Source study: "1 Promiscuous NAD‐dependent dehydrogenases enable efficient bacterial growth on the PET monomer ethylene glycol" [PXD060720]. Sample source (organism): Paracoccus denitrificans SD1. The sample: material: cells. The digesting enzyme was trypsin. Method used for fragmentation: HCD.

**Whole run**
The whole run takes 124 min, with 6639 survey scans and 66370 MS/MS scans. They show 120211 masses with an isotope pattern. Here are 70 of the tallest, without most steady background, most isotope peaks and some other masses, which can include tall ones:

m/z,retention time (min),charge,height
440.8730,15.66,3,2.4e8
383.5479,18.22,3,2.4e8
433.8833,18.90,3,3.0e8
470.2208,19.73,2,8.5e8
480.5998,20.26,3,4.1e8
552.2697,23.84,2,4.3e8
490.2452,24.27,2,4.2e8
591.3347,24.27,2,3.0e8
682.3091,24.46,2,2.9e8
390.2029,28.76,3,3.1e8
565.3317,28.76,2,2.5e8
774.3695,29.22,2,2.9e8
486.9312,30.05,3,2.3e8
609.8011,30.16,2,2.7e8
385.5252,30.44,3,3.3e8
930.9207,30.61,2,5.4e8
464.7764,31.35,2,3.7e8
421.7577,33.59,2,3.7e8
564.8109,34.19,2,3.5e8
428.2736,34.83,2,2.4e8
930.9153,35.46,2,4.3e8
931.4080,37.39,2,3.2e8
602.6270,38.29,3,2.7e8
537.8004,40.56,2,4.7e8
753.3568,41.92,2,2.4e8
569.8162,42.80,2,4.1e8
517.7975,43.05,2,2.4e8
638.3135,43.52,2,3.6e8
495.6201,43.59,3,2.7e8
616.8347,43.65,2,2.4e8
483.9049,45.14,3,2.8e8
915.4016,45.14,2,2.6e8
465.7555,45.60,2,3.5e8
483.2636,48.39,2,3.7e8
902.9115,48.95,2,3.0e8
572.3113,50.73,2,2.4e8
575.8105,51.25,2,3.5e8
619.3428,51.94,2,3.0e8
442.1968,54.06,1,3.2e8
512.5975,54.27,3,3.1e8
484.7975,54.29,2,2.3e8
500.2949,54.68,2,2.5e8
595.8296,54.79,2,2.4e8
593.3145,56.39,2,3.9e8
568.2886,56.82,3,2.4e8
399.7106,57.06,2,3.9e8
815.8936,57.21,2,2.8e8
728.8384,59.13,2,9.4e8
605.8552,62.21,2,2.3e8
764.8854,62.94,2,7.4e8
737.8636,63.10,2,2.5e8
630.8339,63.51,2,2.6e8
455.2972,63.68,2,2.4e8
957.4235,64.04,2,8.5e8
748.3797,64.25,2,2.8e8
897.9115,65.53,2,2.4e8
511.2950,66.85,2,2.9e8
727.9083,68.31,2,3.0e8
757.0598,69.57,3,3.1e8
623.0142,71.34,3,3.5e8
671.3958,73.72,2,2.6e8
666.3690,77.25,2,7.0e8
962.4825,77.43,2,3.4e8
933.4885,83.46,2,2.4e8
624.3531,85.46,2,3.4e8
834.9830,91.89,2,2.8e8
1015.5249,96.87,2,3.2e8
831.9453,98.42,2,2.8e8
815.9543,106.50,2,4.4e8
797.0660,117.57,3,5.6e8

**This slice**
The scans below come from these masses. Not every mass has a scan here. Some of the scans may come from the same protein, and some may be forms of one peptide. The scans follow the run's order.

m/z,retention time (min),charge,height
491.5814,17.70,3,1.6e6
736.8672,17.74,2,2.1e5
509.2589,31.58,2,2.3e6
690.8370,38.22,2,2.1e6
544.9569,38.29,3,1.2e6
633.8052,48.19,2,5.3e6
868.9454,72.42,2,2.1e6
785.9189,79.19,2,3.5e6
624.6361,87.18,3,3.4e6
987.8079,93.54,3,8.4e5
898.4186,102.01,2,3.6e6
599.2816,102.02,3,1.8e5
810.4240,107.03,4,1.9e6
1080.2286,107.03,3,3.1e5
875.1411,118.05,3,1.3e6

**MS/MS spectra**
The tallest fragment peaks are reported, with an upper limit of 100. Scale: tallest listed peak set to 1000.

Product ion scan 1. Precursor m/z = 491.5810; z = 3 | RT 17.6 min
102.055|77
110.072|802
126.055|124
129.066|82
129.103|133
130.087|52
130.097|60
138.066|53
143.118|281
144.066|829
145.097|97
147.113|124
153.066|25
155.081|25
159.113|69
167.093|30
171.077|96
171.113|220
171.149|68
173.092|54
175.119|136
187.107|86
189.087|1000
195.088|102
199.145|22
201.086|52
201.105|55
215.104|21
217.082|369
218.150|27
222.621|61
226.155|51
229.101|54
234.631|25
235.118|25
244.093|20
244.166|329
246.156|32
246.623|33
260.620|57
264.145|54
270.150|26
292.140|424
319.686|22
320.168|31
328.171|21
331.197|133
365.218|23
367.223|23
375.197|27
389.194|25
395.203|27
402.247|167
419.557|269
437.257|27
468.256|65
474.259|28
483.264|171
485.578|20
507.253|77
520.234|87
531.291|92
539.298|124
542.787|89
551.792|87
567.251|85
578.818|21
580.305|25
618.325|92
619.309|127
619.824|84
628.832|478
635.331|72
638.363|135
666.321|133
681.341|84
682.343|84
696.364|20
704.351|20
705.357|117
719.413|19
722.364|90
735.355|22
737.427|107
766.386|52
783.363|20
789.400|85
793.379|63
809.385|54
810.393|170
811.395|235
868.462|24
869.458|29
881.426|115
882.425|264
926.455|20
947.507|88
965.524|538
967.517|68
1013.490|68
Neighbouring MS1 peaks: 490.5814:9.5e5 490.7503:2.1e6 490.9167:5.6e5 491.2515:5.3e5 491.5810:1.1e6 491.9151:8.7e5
First choice: DTPGHPMVVAHSPK
How sure: 0.99
Marked peaks: 147.11 is y1; 244.17 is y2; 331.20 is y3; 468.26 is y4; 234.63 is y4++; 539.30 is y5; 270.15 is y5++; 638.36 is y6; 319.69 is y6++; 737.43 is y7; 868.46 is y8; 965.52 is y9; 483.26 is y9++; 551.79 is y10++; 580.31 is y11++; 628.83 is y12++; 419.56 is y12+++; 217.08 is b2; 129.10 is y1-H2O; 130.09 is y1-NH3; 226.16 is y2-H2O; 719.41 is y7-H2O; 947.51 is y9-H2O; 474.26 is y9-H2O++; 542.79 is y10-H2O++; 619.82 is y12-H2O++; 189.09 is a2; 485.58 is parent-H2O+++; 143.12 is int VA-CO; 155.08 is int PG; 167.09 is int GH-CO; 171.11 is int VA; 171.15 is int VV-CO; 195.09 is int GH; 199.15 is int VV; 201.11 is int PM-CO; 229.10 is int PM; 235.12 is int HP; 292.14 is int PGH; 328.17 is int PMV; 389.19 is int PGHP; 395.20 is int VAHS; 520.23 is int PGHPM; 635.33 is int PMVVAH; 110.07 is imm H

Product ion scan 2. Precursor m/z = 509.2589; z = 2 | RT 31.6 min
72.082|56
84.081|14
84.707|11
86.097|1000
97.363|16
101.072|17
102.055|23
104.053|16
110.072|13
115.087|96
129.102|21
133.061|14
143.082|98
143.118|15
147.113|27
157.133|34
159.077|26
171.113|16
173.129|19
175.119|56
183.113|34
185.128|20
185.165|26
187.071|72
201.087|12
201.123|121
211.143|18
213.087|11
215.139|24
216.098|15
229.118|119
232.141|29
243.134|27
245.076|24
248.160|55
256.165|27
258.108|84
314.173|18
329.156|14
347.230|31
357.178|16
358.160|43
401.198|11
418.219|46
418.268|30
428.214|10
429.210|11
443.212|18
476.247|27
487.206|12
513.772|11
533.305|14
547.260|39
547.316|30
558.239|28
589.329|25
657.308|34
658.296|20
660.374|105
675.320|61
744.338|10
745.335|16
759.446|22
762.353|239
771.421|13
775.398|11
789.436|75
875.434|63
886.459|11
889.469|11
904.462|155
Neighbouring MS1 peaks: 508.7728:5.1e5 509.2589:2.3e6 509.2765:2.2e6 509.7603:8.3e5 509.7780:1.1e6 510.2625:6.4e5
First choice: AALSQEWGR
How sure: 0.99
Marked peaks: 175.12 is y1; 232.14 is y2; 418.22 is y3; 547.26 is y4; 675.32 is y5; 762.35 is y6; 875.43 is y7; 143.08 is b2; 256.17 is b3; 657.31 is y5-H2O; 658.30 is y5-NH3; 329.16 is y5-H2O++; 744.34 is y6-H2O; 115.09 is a2; 157.13 is int AL-CO; 173.13 is int LS-CO; 183.11 is int LS-H2O; 185.13 is int AL; 201.12 is int LS; 216.10 is int SQ; 258.11 is int QE; 86.10 is imm L/I; 101.07 is imm Q; 102.06 is imm E
Likely interfering peptide: IDEIEAVTK (2+, m/z 509.28): 147.11 is y1; 229.12 is b2; 248.16 is y2; 347.23 is y3; 358.16 is b3; 418.27 is y4; 789.44 is y7; 904.46 is y8

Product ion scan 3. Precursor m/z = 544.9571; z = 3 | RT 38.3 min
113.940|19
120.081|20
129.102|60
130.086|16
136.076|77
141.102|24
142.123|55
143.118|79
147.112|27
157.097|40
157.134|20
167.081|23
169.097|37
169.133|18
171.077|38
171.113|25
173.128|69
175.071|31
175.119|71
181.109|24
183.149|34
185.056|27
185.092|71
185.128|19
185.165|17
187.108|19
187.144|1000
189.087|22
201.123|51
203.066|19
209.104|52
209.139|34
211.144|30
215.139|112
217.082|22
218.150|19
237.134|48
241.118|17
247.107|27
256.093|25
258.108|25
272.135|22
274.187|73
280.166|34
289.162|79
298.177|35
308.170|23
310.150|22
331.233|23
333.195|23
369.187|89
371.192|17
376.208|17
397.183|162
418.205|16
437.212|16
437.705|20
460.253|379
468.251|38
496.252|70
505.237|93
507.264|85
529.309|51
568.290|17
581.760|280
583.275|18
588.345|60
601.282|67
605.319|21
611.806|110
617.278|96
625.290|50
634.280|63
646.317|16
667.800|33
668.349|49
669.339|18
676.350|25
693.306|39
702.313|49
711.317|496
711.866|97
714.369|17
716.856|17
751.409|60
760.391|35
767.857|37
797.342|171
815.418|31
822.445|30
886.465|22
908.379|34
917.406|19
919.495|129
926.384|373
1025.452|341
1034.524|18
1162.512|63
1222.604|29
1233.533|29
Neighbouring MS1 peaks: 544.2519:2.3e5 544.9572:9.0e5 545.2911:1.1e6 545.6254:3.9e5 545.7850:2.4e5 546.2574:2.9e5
First choice: IPSISTDPAYKGEVR
How sure: 0.99
Marked peaks: 175.12 is y1; 274.19 is y2; 460.25 is y4; 588.35 is y5; 751.41 is y6; 376.21 is y6++; 822.45 is y7; 919.50 is y8; 1034.52 is y9; 568.29 is y10++; 1222.60 is y11; 611.81 is y11++; 668.35 is y12++; 711.87 is y13++; 760.39 is y14++; 507.26 is y14+++; 211.14 is b2; 298.18 is b3; 714.37 is b7; 280.17 is b3-H2O; 183.15 is a2; 601.28 is int PSISTD; 646.32 is int PAYKGE; 136.08 is imm Y

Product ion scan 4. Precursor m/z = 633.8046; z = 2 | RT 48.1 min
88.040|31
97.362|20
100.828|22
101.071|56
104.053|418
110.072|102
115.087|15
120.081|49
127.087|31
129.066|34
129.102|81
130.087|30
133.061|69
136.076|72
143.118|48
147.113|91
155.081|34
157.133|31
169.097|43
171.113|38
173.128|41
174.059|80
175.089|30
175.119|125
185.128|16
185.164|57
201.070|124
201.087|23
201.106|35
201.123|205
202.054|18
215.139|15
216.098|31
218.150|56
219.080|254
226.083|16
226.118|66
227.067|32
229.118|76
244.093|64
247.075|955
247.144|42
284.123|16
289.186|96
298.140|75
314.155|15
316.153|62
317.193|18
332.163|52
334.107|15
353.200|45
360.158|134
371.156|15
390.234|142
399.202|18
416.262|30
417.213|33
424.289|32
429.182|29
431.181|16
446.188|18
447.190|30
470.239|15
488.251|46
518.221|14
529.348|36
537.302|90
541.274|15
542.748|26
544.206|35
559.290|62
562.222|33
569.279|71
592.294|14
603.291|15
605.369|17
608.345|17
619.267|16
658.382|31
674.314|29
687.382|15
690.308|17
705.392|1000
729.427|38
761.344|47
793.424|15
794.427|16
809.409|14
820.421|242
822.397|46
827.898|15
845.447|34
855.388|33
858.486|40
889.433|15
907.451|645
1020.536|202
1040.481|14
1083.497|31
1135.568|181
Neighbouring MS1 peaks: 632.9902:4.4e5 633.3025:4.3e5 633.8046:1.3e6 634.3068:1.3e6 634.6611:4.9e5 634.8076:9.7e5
First choice: MDISDPAFTAAK
How sure: 0.99
Marked peaks: 147.11 is y1; 218.15 is y2; 289.19 is y3; 390.23 is y4; 537.30 is y5; 608.35 is y6; 705.39 is y7; 353.20 is y7++; 820.42 is y8; 907.45 is y9; 1020.54 is y10; 1135.57 is y11; 247.08 is b2; 360.16 is b3; 447.19 is b4; 562.22 is b5; 129.10 is y1-H2O; 130.09 is y1-NH3; 201.12 is y2-NH3; 687.38 is y7-H2O; 889.43 is y9-H2O; 429.18 is b4-H2O; 544.21 is b5-H2O; 219.08 is a2; 332.16 is a3; 169.10 is int PA; 229.12 is int DI; 284.12 is int DPA; 371.16 is int SDPA; 417.21 is int PAFT; 488.25 is int PAFTA; 559.29 is int PAFTAA; 88.04 is imm D; 104.05 is imm M; 120.08 is imm F

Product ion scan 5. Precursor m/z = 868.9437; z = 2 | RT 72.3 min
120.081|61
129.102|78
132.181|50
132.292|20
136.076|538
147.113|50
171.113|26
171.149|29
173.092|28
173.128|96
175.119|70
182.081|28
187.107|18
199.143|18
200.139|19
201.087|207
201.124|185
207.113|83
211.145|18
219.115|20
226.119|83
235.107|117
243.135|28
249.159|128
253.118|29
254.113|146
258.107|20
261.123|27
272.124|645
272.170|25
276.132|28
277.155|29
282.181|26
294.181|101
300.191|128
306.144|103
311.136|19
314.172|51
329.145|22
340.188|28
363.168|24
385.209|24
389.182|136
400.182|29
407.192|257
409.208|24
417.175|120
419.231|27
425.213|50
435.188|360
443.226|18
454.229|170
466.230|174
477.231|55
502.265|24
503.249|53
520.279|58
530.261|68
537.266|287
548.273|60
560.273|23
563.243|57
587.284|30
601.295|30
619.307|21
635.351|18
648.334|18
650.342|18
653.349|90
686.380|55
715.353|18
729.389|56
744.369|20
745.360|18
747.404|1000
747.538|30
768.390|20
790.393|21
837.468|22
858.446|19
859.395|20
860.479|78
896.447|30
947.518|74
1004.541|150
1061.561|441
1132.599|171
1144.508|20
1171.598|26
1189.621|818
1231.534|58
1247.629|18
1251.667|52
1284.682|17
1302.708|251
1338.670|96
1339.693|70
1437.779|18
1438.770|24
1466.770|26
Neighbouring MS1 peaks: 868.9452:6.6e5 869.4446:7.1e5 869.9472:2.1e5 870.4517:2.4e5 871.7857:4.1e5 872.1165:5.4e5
First choice: EAAYIGAGGSIPIAGDFK
How sure: 0.99
Marked peaks: 147.11 is y1; 294.18 is y2; 409.21 is y3; 466.23 is y4; 537.27 is y5; 747.40 is y7; 860.48 is y8; 947.52 is y9; 1004.54 is y10; 1061.56 is y11; 1132.60 is y12; 1189.62 is y13; 1302.71 is y14; 201.09 is b2; 272.12 is b3; 435.19 is b4; 548.27 is b5; 129.10 is y1-H2O; 277.16 is y2-NH3; 729.39 is y7-H2O; 254.11 is b3-H2O; 417.18 is b4-H2O; 530.26 is b5-H2O; 587.28 is b6-H2O; 859.40 is b10-H2O; 173.09 is a2; 407.19 is a4; 520.28 is a5; 171.11 is int IG; 173.13 is int SI-CO; 201.12 is int SI; 207.11 is int AY-CO; 211.15 is int IP; 235.11 is int AY; 282.18 is int PIA; 306.14 is int AAY; 419.23 is int AAYI; 454.23 is int PIAGD; 601.30 is int PIAGDF; 120.08 is imm F; 136.08 is imm Y

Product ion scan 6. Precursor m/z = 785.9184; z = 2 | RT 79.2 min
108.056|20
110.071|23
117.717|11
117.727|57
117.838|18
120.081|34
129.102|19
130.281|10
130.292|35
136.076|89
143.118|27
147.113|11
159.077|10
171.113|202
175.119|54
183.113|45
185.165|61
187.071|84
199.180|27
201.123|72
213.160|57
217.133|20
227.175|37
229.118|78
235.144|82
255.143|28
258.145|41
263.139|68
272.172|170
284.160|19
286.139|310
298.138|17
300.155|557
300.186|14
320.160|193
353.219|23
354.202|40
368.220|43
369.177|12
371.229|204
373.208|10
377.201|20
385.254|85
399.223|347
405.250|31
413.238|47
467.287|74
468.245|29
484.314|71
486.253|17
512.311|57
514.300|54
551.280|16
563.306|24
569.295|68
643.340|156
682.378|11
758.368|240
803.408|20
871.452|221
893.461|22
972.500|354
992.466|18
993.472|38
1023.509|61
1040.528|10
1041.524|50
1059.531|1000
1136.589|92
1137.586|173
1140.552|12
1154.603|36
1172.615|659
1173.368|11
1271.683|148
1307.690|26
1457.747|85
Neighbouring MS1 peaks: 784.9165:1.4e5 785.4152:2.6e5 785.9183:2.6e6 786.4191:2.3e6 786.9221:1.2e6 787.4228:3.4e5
First choice: IGEVLSTLDEELPR
How sure: 0.99
Marked peaks: 175.12 is y1; 272.17 is y2; 385.25 is y3; 514.30 is y4; 643.34 is y5; 758.37 is y6; 871.45 is y7; 972.50 is y8; 1059.53 is y9; 1172.62 is y10; 1271.68 is y11; 1457.75 is y13; 171.11 is b2; 300.16 is b3; 399.22 is b4; 512.31 is b5; 255.14 is y2-NH3; 1041.52 is y9-H2O; 1154.60 is y10-H2O; 682.38 is b7-H2O; 143.12 is a2; 371.23 is a4; 484.31 is a5; 159.08 is int GE-CO; 183.11 is int LS-H2O; 185.17 is int VL-CO; 187.07 is int GE; 201.12 is int LS; 213.16 is int VL; 229.12 is int EV; 286.14 is int GEV

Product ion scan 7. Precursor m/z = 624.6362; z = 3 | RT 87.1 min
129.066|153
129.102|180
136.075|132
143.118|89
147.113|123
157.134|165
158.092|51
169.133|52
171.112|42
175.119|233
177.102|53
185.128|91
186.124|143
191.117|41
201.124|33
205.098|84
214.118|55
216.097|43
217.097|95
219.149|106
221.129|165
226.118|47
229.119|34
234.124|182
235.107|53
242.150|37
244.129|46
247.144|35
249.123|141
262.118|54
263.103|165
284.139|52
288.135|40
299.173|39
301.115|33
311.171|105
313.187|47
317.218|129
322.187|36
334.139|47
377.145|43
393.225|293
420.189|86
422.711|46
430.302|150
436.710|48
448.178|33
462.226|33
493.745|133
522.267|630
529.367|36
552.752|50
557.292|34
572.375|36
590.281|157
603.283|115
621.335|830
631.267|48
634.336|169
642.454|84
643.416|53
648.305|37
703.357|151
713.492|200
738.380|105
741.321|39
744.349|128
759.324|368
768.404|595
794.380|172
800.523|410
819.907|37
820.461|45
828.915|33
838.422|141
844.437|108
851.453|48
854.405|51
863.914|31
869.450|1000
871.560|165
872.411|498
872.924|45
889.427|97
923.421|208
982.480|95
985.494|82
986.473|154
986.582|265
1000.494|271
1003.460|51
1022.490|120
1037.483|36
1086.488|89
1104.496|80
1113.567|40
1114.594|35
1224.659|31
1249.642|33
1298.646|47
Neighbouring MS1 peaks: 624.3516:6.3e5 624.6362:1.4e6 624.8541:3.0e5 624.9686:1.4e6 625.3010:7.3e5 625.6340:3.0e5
First choice: GASDDKGQLMTFVEAFR
How sure: 0.99
Marked peaks: 175.12 is y1; 322.19 is y2; 393.23 is y3; 522.27 is y4; 621.34 is y5; 311.17 is y5++; 768.40 is y6; 869.45 is y7; 1000.49 is y8; 1113.57 is y9; 557.29 is y9++; 1298.65 is y11; 828.92 is y14++; 129.07 is b2; 216.10 is b3; 631.27 is b7; 759.32 is b8; 872.41 is b9; 436.71 is b9++; 1003.46 is b10; 1104.50 is b11; 552.75 is b11++; 158.09 is y1-NH3; 982.48 is y8-H2O; 819.91 is y14-H2O++; 863.91 is y15-NH3++; 741.32 is b8-H2O; 854.41 is b9-H2O; 1086.49 is b11-H2O; 186.12 is int KG; 201.12 is int VE-CO; 219.15 is int FV-CO; 221.13 is int TF-CO; 229.12 is int VE; 242.15 is int QL; 244.13 is int DK; 247.14 is int FV; 249.12 is int TF; 299.17 is int GQL
Likely interfering peptide: NVVDPVNIVEGFGADTAR (3+, m/z 624.99): 214.12 is b2; 313.19 is b3; 738.38 is b7; 794.38 is y8; 923.42 is y9; 1022.49 is y10

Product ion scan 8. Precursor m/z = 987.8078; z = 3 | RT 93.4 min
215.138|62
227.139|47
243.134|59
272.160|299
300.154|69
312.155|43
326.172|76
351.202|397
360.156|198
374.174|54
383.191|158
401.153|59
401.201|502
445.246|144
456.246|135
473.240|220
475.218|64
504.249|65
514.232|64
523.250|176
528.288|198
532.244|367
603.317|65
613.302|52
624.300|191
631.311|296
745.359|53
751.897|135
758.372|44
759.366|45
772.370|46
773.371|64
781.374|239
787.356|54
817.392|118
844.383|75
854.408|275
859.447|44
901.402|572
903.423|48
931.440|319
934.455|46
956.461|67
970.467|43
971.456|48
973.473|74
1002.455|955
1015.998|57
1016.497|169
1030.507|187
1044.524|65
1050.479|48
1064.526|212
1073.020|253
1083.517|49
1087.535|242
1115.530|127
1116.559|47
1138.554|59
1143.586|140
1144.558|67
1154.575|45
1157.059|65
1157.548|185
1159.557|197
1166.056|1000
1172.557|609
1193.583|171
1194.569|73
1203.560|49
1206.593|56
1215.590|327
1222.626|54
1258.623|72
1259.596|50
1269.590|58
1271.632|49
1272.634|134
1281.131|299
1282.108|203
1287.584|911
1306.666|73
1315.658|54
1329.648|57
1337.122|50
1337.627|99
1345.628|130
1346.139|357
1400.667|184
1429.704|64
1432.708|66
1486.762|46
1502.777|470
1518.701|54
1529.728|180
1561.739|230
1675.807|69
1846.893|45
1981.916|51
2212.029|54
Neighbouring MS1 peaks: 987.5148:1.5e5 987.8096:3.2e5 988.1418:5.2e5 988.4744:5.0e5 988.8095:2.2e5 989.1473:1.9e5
First choice: TGLEMVWNRPTFEIN(+0.98)GITGGYTGDGFK
How sure: 0.99
Marked peaks: 351.20 is y3; 523.25 is y5; 624.30 is y6; 787.36 is y7; 844.38 is y8; 901.40 is y9; 1002.46 is y10; 1115.53 is y11; 1172.56 is y12; 1287.58 is y13; 1400.67 is y14; 1529.73 is y15; 1016.00 is y19++; 1073.02 is y20++; 1166.06 is y21++; 1215.59 is y22++; 1345.63 is y24++; 272.16 is b3; 401.20 is b4; 532.24 is b5; 631.31 is b6; 817.39 is b7; 931.44 is b8; 1087.54 is b9; 1432.71 is b12; 1561.74 is b13; 781.37 is b13++; 1846.89 is b16; 1269.59 is y13-H2O; 1157.06 is y21-H2O++; 1157.55 is y21-NH3++; 1206.59 is y22-H2O++; 1337.12 is y24-NH3++; 383.19 is b4-H2O; 514.23 is b5-H2O; 613.30 is b6-H2O; 772.37 is b13-H2O++; 504.25 is a5; 603.32 is a6; 215.14 is int IT; 243.13 is int LE; 300.15 is int GLE; 360.16 is int EMV; 374.17 is int LEM; 473.24 is int LEMV; 475.22 is int PTFE; 1337.63 is y24-NH3++ M+1; 1346.14 is y24++ M+1

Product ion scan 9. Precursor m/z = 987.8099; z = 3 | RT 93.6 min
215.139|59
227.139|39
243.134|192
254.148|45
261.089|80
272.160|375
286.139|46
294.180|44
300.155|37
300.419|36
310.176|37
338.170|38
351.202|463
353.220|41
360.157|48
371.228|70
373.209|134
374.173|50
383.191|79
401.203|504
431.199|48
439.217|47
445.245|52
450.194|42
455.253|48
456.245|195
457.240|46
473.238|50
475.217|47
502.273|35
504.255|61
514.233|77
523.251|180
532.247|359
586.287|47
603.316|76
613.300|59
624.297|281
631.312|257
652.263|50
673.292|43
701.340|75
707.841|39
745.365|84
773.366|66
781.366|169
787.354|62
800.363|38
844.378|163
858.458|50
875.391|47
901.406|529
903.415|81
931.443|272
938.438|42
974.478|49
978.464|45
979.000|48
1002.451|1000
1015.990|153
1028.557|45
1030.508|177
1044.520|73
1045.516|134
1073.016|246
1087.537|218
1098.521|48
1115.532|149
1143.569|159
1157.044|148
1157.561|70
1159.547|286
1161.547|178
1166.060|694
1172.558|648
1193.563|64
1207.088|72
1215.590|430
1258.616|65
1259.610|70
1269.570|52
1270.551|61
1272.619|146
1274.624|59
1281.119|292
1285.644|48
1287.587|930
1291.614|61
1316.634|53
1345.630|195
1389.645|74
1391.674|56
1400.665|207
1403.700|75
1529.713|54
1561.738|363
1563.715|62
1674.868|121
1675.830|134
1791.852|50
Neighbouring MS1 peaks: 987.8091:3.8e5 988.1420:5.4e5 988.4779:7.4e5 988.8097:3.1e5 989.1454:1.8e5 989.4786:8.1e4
Same precursor as scan 8 and at about the same time. The peaks in common include scan 8's y13, y14, y15, y19++, y20++, y21++, y22++ and y24++.
First choice: TGLEMVWNRPTFEIN(+0.98)GITGGYTGDGFK
How sure: 0.99
Marked peaks: 294.18 is y2; 351.20 is y3; 523.25 is y5; 624.30 is y6; 787.35 is y7; 844.38 is y8; 901.41 is y9; 1002.45 is y10; 1115.53 is y11; 1172.56 is y12; 1287.59 is y13; 1400.67 is y14; 1529.71 is y15; 1015.99 is y19++; 1073.02 is y20++; 1166.06 is y21++; 1215.59 is y22++; 1281.12 is y23++; 1345.63 is y24++; 272.16 is b3; 401.20 is b4; 532.25 is b5; 631.31 is b6; 931.44 is b8; 1087.54 is b9; 1285.64 is b11; 1561.74 is b13; 781.37 is b13++; 1098.52 is y11-NH3; 1269.57 is y13-H2O; 1270.55 is y13-NH3; 1157.04 is y21-H2O++; 1207.09 is y22-NH3++; 254.15 is b3-H2O; 383.19 is b4-H2O; 514.23 is b5-H2O; 613.30 is b6-H2O; 707.84 is b12-H2O++; 373.21 is a4; 603.32 is a6; 215.14 is int IT; 243.13 is int LE; 261.09 is int EM; 286.14 is int IN(+0.98)G; 300.16 is int GLE; 360.16 is int EMV; 374.17 is int LEM; 475.22 is int PTFE

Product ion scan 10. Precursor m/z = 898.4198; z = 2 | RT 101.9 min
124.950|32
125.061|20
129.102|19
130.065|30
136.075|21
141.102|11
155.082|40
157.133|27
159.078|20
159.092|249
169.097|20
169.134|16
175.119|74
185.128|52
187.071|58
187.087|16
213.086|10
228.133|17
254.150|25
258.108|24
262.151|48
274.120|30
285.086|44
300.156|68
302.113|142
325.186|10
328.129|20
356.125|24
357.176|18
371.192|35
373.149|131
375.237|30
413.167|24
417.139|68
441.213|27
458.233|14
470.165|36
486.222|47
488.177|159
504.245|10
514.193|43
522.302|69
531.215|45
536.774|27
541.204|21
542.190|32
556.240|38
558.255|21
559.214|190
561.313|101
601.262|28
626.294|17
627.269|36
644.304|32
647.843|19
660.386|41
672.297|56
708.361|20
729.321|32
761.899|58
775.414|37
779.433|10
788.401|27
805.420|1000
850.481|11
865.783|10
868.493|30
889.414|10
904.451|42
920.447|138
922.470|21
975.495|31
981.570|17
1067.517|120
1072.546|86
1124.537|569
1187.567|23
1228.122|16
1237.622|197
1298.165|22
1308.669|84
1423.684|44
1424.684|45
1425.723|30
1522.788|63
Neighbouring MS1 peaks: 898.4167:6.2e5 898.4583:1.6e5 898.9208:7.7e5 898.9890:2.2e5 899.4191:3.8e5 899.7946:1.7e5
First choice: ADWDALGFDPGEFLSR
How sure: 0.99
Marked peaks: 175.12 is y1; 262.15 is y2; 375.24 is y3; 522.30 is y4; 708.36 is y6; 805.42 is y7; 920.45 is y8; 1067.52 is y9; 1124.54 is y10; 1237.62 is y11; 1308.67 is y12; 1423.68 is y13; 187.07 is b2; 373.15 is b3; 488.18 is b4; 559.21 is b5; 672.30 is b6; 729.32 is b7; 788.40 is y7-NH3; 470.17 is b4-H2O; 541.20 is b5-H2O; 159.08 is a2; 644.30 is a6; 889.41 is parent-H2O++; 155.08 is int PG; 157.13 is int AL-CO; 185.13 is int AL; 213.09 is int DP; 274.12 is int DW-CO; 300.16 is int DAL; 302.11 is int DW; 357.18 is int DALG; 417.14 is int DWD; 159.09 is imm W; 1424.68 is y13 M+1

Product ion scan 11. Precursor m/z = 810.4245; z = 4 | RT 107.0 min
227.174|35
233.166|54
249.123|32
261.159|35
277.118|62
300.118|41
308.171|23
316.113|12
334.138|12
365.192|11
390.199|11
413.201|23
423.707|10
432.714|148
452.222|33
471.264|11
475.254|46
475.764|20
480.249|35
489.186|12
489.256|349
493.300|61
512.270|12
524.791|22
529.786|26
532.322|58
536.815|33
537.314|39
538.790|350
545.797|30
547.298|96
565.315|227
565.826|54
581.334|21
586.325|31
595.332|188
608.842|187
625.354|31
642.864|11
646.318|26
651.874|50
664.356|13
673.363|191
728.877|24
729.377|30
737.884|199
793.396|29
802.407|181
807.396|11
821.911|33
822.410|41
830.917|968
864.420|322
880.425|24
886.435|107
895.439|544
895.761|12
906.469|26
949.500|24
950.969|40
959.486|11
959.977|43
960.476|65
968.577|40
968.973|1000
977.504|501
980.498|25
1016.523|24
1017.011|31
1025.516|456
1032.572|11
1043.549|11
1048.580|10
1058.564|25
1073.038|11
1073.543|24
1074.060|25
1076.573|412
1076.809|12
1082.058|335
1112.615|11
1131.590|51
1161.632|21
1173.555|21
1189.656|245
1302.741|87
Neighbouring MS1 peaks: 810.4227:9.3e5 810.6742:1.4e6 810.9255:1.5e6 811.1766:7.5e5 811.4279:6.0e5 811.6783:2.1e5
First choice: AVHGSLPSDLVLLFEGEEESGSPSLRPFLR
How sure: 0.99
Marked peaks: 532.32 is y4; 493.30 is y8++; 536.82 is y9++; 608.84 is y11++; 673.36 is y12++; 737.88 is y13++; 802.41 is y14++; 830.92 is y15++; 895.44 is y16++; 968.97 is y17++; 646.32 is y17+++; 1025.52 is y18++; 1082.06 is y19++; 1131.59 is y20++; 308.17 is b3; 365.19 is b4; 452.22 is b5; 864.42 is b9; 432.71 is b9++; 977.50 is b10; 489.26 is b10++; 1076.57 is b11; 538.79 is b11++; 1189.66 is b12; 595.33 is b12++; 1302.74 is b13; 651.87 is b13++; 1112.62 is y10-NH3; 664.36 is y12-H2O++; 728.88 is y13-H2O++; 729.38 is y13-NH3++; 793.40 is y14-H2O++; 821.91 is y15-H2O++; 822.41 is y15-NH3++; 886.44 is y16-H2O++; 1017.01 is y18-NH3++; 1073.54 is y19-NH3++; 547.30 is b6-H2O; 423.71 is b9-H2O++; 959.49 is b10-H2O; 480.25 is b10-H2O++; 1058.56 is b11-H2O; 529.79 is b11-H2O++; 586.33 is b12-H2O++; 642.86 is b13-H2O++; 1048.58 is a11; 227.17 is int LL; 233.17 is int LF-CO; 249.12 is int FE-CO; 261.16 is int LF; 277.12 is int FE; 300.12 is int PSD; 316.11 is int EGE; 334.14 is int FEG; 390.20 is int LFE; 413.20 is int LPSD; 512.27 is int PSDLV; 625.35 is int PSDLVL; 537.31 is y9++ M+1

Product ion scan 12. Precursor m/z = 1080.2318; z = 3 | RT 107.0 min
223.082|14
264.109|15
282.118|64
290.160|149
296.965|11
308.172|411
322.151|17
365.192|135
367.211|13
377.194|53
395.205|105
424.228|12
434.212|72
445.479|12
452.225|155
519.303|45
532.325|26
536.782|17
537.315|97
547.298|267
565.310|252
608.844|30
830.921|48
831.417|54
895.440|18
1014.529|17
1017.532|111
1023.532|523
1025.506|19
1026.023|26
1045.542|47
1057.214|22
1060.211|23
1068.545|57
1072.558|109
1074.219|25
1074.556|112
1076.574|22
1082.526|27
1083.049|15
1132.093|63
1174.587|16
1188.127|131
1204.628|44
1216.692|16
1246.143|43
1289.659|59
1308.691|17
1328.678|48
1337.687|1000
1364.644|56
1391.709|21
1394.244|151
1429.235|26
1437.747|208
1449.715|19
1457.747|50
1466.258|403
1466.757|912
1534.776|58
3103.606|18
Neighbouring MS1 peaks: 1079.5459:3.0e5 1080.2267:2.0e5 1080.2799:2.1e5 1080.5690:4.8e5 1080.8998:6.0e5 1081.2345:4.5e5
The same neutral mass as scan 11, at another charge and at about the same time. Recurring here: scan 11's b4, b5, b11, y4, y11++, y15++, y16++ and y18++.
First choice: AVHGSLPSDLVLLFEGEEESGSPSLRPFLR
How sure: 0.90
Marked peaks: 532.33 is y4; 608.84 is y11++; 830.92 is y15++; 895.44 is y16++; 1025.51 is y18++; 1188.13 is y21++; 1337.69 is y24++; 1394.24 is y25++; 1437.75 is y26++; 1466.26 is y27++; 1534.78 is y28++; 1023.53 is y28+++; 308.17 is b3; 365.19 is b4; 452.23 is b5; 565.31 is b6; 1076.57 is b11; 1457.75 is y13-NH3; 1429.24 is y26-NH3++; 290.16 is b3-H2O; 434.21 is b5-H2O; 547.30 is b6-H2O; 424.23 is a5; 537.32 is a6; 1074.22 is parent-H2O+++; 1074.56 is parent-NH3+++; 264.11 is int HGS-H2O; 282.12 is int HGS; 395.21 is int HGSL; 831.42 is y15++ M+1; 1466.76 is y27++ M+1

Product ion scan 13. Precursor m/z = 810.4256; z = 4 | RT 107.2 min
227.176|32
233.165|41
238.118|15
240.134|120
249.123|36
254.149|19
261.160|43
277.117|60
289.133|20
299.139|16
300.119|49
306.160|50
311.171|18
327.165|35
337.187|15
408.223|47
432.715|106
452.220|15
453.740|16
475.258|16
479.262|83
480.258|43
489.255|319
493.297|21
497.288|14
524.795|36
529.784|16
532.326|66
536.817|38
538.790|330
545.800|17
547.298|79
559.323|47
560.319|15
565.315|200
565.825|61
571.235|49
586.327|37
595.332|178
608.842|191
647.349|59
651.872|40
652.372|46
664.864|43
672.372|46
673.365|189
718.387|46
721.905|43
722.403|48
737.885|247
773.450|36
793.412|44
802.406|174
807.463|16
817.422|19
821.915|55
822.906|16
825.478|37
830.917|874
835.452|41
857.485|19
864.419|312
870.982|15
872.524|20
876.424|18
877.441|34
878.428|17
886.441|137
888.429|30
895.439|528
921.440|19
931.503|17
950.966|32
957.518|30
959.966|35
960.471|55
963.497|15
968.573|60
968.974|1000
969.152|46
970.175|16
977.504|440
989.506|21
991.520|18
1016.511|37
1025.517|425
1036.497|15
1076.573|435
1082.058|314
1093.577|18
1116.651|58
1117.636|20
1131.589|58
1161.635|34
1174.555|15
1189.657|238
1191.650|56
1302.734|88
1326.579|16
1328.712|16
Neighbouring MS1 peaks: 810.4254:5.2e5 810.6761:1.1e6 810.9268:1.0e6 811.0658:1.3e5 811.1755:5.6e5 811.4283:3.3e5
Same neutral mass as scan 12, in a different charge state and at about the same time. The peaks in common include scan 12's b5, b11, y4, y11++, y15++, y16++ and y18++.
First choice: AVHGSLPSDLVLLFEGEEESGSPSLRPFLR
How sure: 0.99
Marked peaks: 532.33 is y4; 493.30 is y8++; 536.82 is y9++; 608.84 is y11++; 673.37 is y12++; 737.89 is y13++; 802.41 is y14++; 830.92 is y15++; 895.44 is y16++; 968.97 is y17++; 1025.52 is y18++; 1082.06 is y19++; 1131.59 is y20++; 452.22 is b5; 864.42 is b9; 432.72 is b9++; 977.50 is b10; 489.26 is b10++; 1076.57 is b11; 538.79 is b11++; 1189.66 is b12; 595.33 is b12++; 1302.73 is b13; 651.87 is b13++; 968.57 is y8-NH3; 821.92 is y15-H2O++; 886.44 is y16-H2O++; 959.97 is y17-H2O++; 1016.51 is y18-H2O++; 547.30 is b6-H2O; 529.78 is b11-H2O++; 586.33 is b12-H2O++; 227.18 is int LL; 233.17 is int LF-CO; 249.12 is int FE-CO; 261.16 is int LF; 277.12 is int FE; 300.12 is int PSD; 652.37 is b13++ M+1; 960.47 is y17-H2O++ M+1

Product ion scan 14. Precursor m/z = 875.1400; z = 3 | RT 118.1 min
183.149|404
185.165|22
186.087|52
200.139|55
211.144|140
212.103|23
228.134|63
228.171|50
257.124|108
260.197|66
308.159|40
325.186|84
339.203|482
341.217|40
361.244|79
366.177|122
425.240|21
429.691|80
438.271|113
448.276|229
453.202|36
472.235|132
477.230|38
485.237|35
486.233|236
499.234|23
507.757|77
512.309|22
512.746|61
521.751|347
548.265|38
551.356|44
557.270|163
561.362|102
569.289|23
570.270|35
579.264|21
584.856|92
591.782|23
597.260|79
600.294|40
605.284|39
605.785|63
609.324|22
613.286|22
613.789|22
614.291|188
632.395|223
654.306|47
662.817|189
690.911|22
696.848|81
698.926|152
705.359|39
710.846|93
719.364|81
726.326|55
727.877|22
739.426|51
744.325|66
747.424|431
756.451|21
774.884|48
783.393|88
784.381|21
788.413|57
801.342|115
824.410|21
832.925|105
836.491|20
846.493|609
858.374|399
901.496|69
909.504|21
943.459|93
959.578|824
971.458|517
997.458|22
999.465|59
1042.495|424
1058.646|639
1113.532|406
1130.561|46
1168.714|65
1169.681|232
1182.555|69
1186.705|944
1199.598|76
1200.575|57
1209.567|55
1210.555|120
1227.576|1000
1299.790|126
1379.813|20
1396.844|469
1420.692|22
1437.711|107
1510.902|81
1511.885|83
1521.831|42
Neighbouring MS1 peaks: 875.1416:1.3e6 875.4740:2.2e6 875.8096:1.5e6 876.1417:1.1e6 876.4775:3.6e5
First choice: DLHSGSFGGLAANPIQVLVDALSTIK
How sure: 0.99
Marked peaks: 260.20 is y2; 361.24 is y3; 448.28 is y4; 561.36 is y5; 632.40 is y6; 747.42 is y7; 846.49 is y8; 959.58 is y9; 1058.65 is y10; 1186.71 is y11; 1299.79 is y12; 1396.84 is y13; 698.93 is y13++; 366.18 is b3; 597.26 is b6; 744.33 is b7; 858.37 is b9; 429.69 is b9++; 971.46 is b10; 486.23 is b10++; 1042.50 is b11; 521.75 is b11++; 1113.53 is b12; 557.27 is b12++; 1227.58 is b13; 614.29 is b13++; 662.82 is b14++; 1437.71 is b15; 719.36 is b15++; 783.39 is b16++; 832.93 is b17++; 1169.68 is y11-NH3; 584.86 is y11-H2O++; 1379.81 is y13-NH3; 726.33 is b7-H2O; 477.23 is b10-H2O++; 512.75 is b11-H2O++; 548.27 is b12-H2O++; 1209.57 is b13-H2O; 1210.56 is b13-NH3; 605.28 is b13-H2O++; 654.31 is b14-NH3++; 1420.69 is b15-NH3; 710.85 is b15-NH3++; 824.41 is b17-NH3++; 943.46 is a10; 183.15 is int PI-CO; 186.09 is int AN; 200.14 is int QV-CO; 211.14 is int PI; 212.10 is int NP; 228.13 is int QV; 257.12 is int AAN; 325.19 is int NPI; 339.20 is int PIQ; 341.22 is int IQV; 438.27 is int PIQV; 551.36 is int PIQVL

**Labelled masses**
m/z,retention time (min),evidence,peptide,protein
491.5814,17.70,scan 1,DTPGHPMVVAHSPK,Peptidase M20 (A1B326)
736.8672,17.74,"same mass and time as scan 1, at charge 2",DTPGHPMVVAHSPK,Peptidase M20 (A1B326)
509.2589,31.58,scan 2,AALSQEWGR,Peptidase M20 (A1B326)
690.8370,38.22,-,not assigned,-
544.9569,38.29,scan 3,IPSISTDPAYKGEVR,Peptidase M20 (A1B326)
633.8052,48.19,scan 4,MDISDPAFTAAK,Peptidase M20 (A1B326)
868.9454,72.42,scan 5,EAAYIGAGGSIPIAGDFK,Peptidase M20 (A1B326)
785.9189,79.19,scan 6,IGEVLSTLDEELPR,Peptidase M20 (A1B326)
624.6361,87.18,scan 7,GASDDKGQLMTFVEAFR,Peptidase M20 (A1B326)
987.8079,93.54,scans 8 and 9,TGLEMVWNRPTFEIN(+0.98)GITGGYTGDGFK,Peptidase M20 (A1B326)
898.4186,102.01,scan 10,ADWDALGFDPGEFLSR,Peptidase M20 (A1B326)
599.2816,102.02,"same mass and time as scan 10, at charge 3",ADWDALGFDPGEFLSR,Peptidase M20 (A1B326)
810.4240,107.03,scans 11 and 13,AVHGSLPSDLVLLFEGEEESGSPSLRPFLR,Peptidase M20 (A1B326)
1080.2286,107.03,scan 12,AVHGSLPSDLVLLFEGEEESGSPSLRPFLR,Peptidase M20 (A1B326)
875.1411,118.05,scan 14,DLHSGSFGGLAANPIQVLVDALSTIK,Peptidase M20 (A1B326)

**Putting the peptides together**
- Scans 1, 2, 3, 4, 5, 6, 7, 8, 9, 10, 11, 12, 13 and 14: 11 peptides of Peptidase M20 (Pden_1823, A1B326). These scans cover residues 7-20, 31-45, 66-79, 124-140, 144-173, 219-244, 268-283, 296-322 and 377-415 of its 461 residues.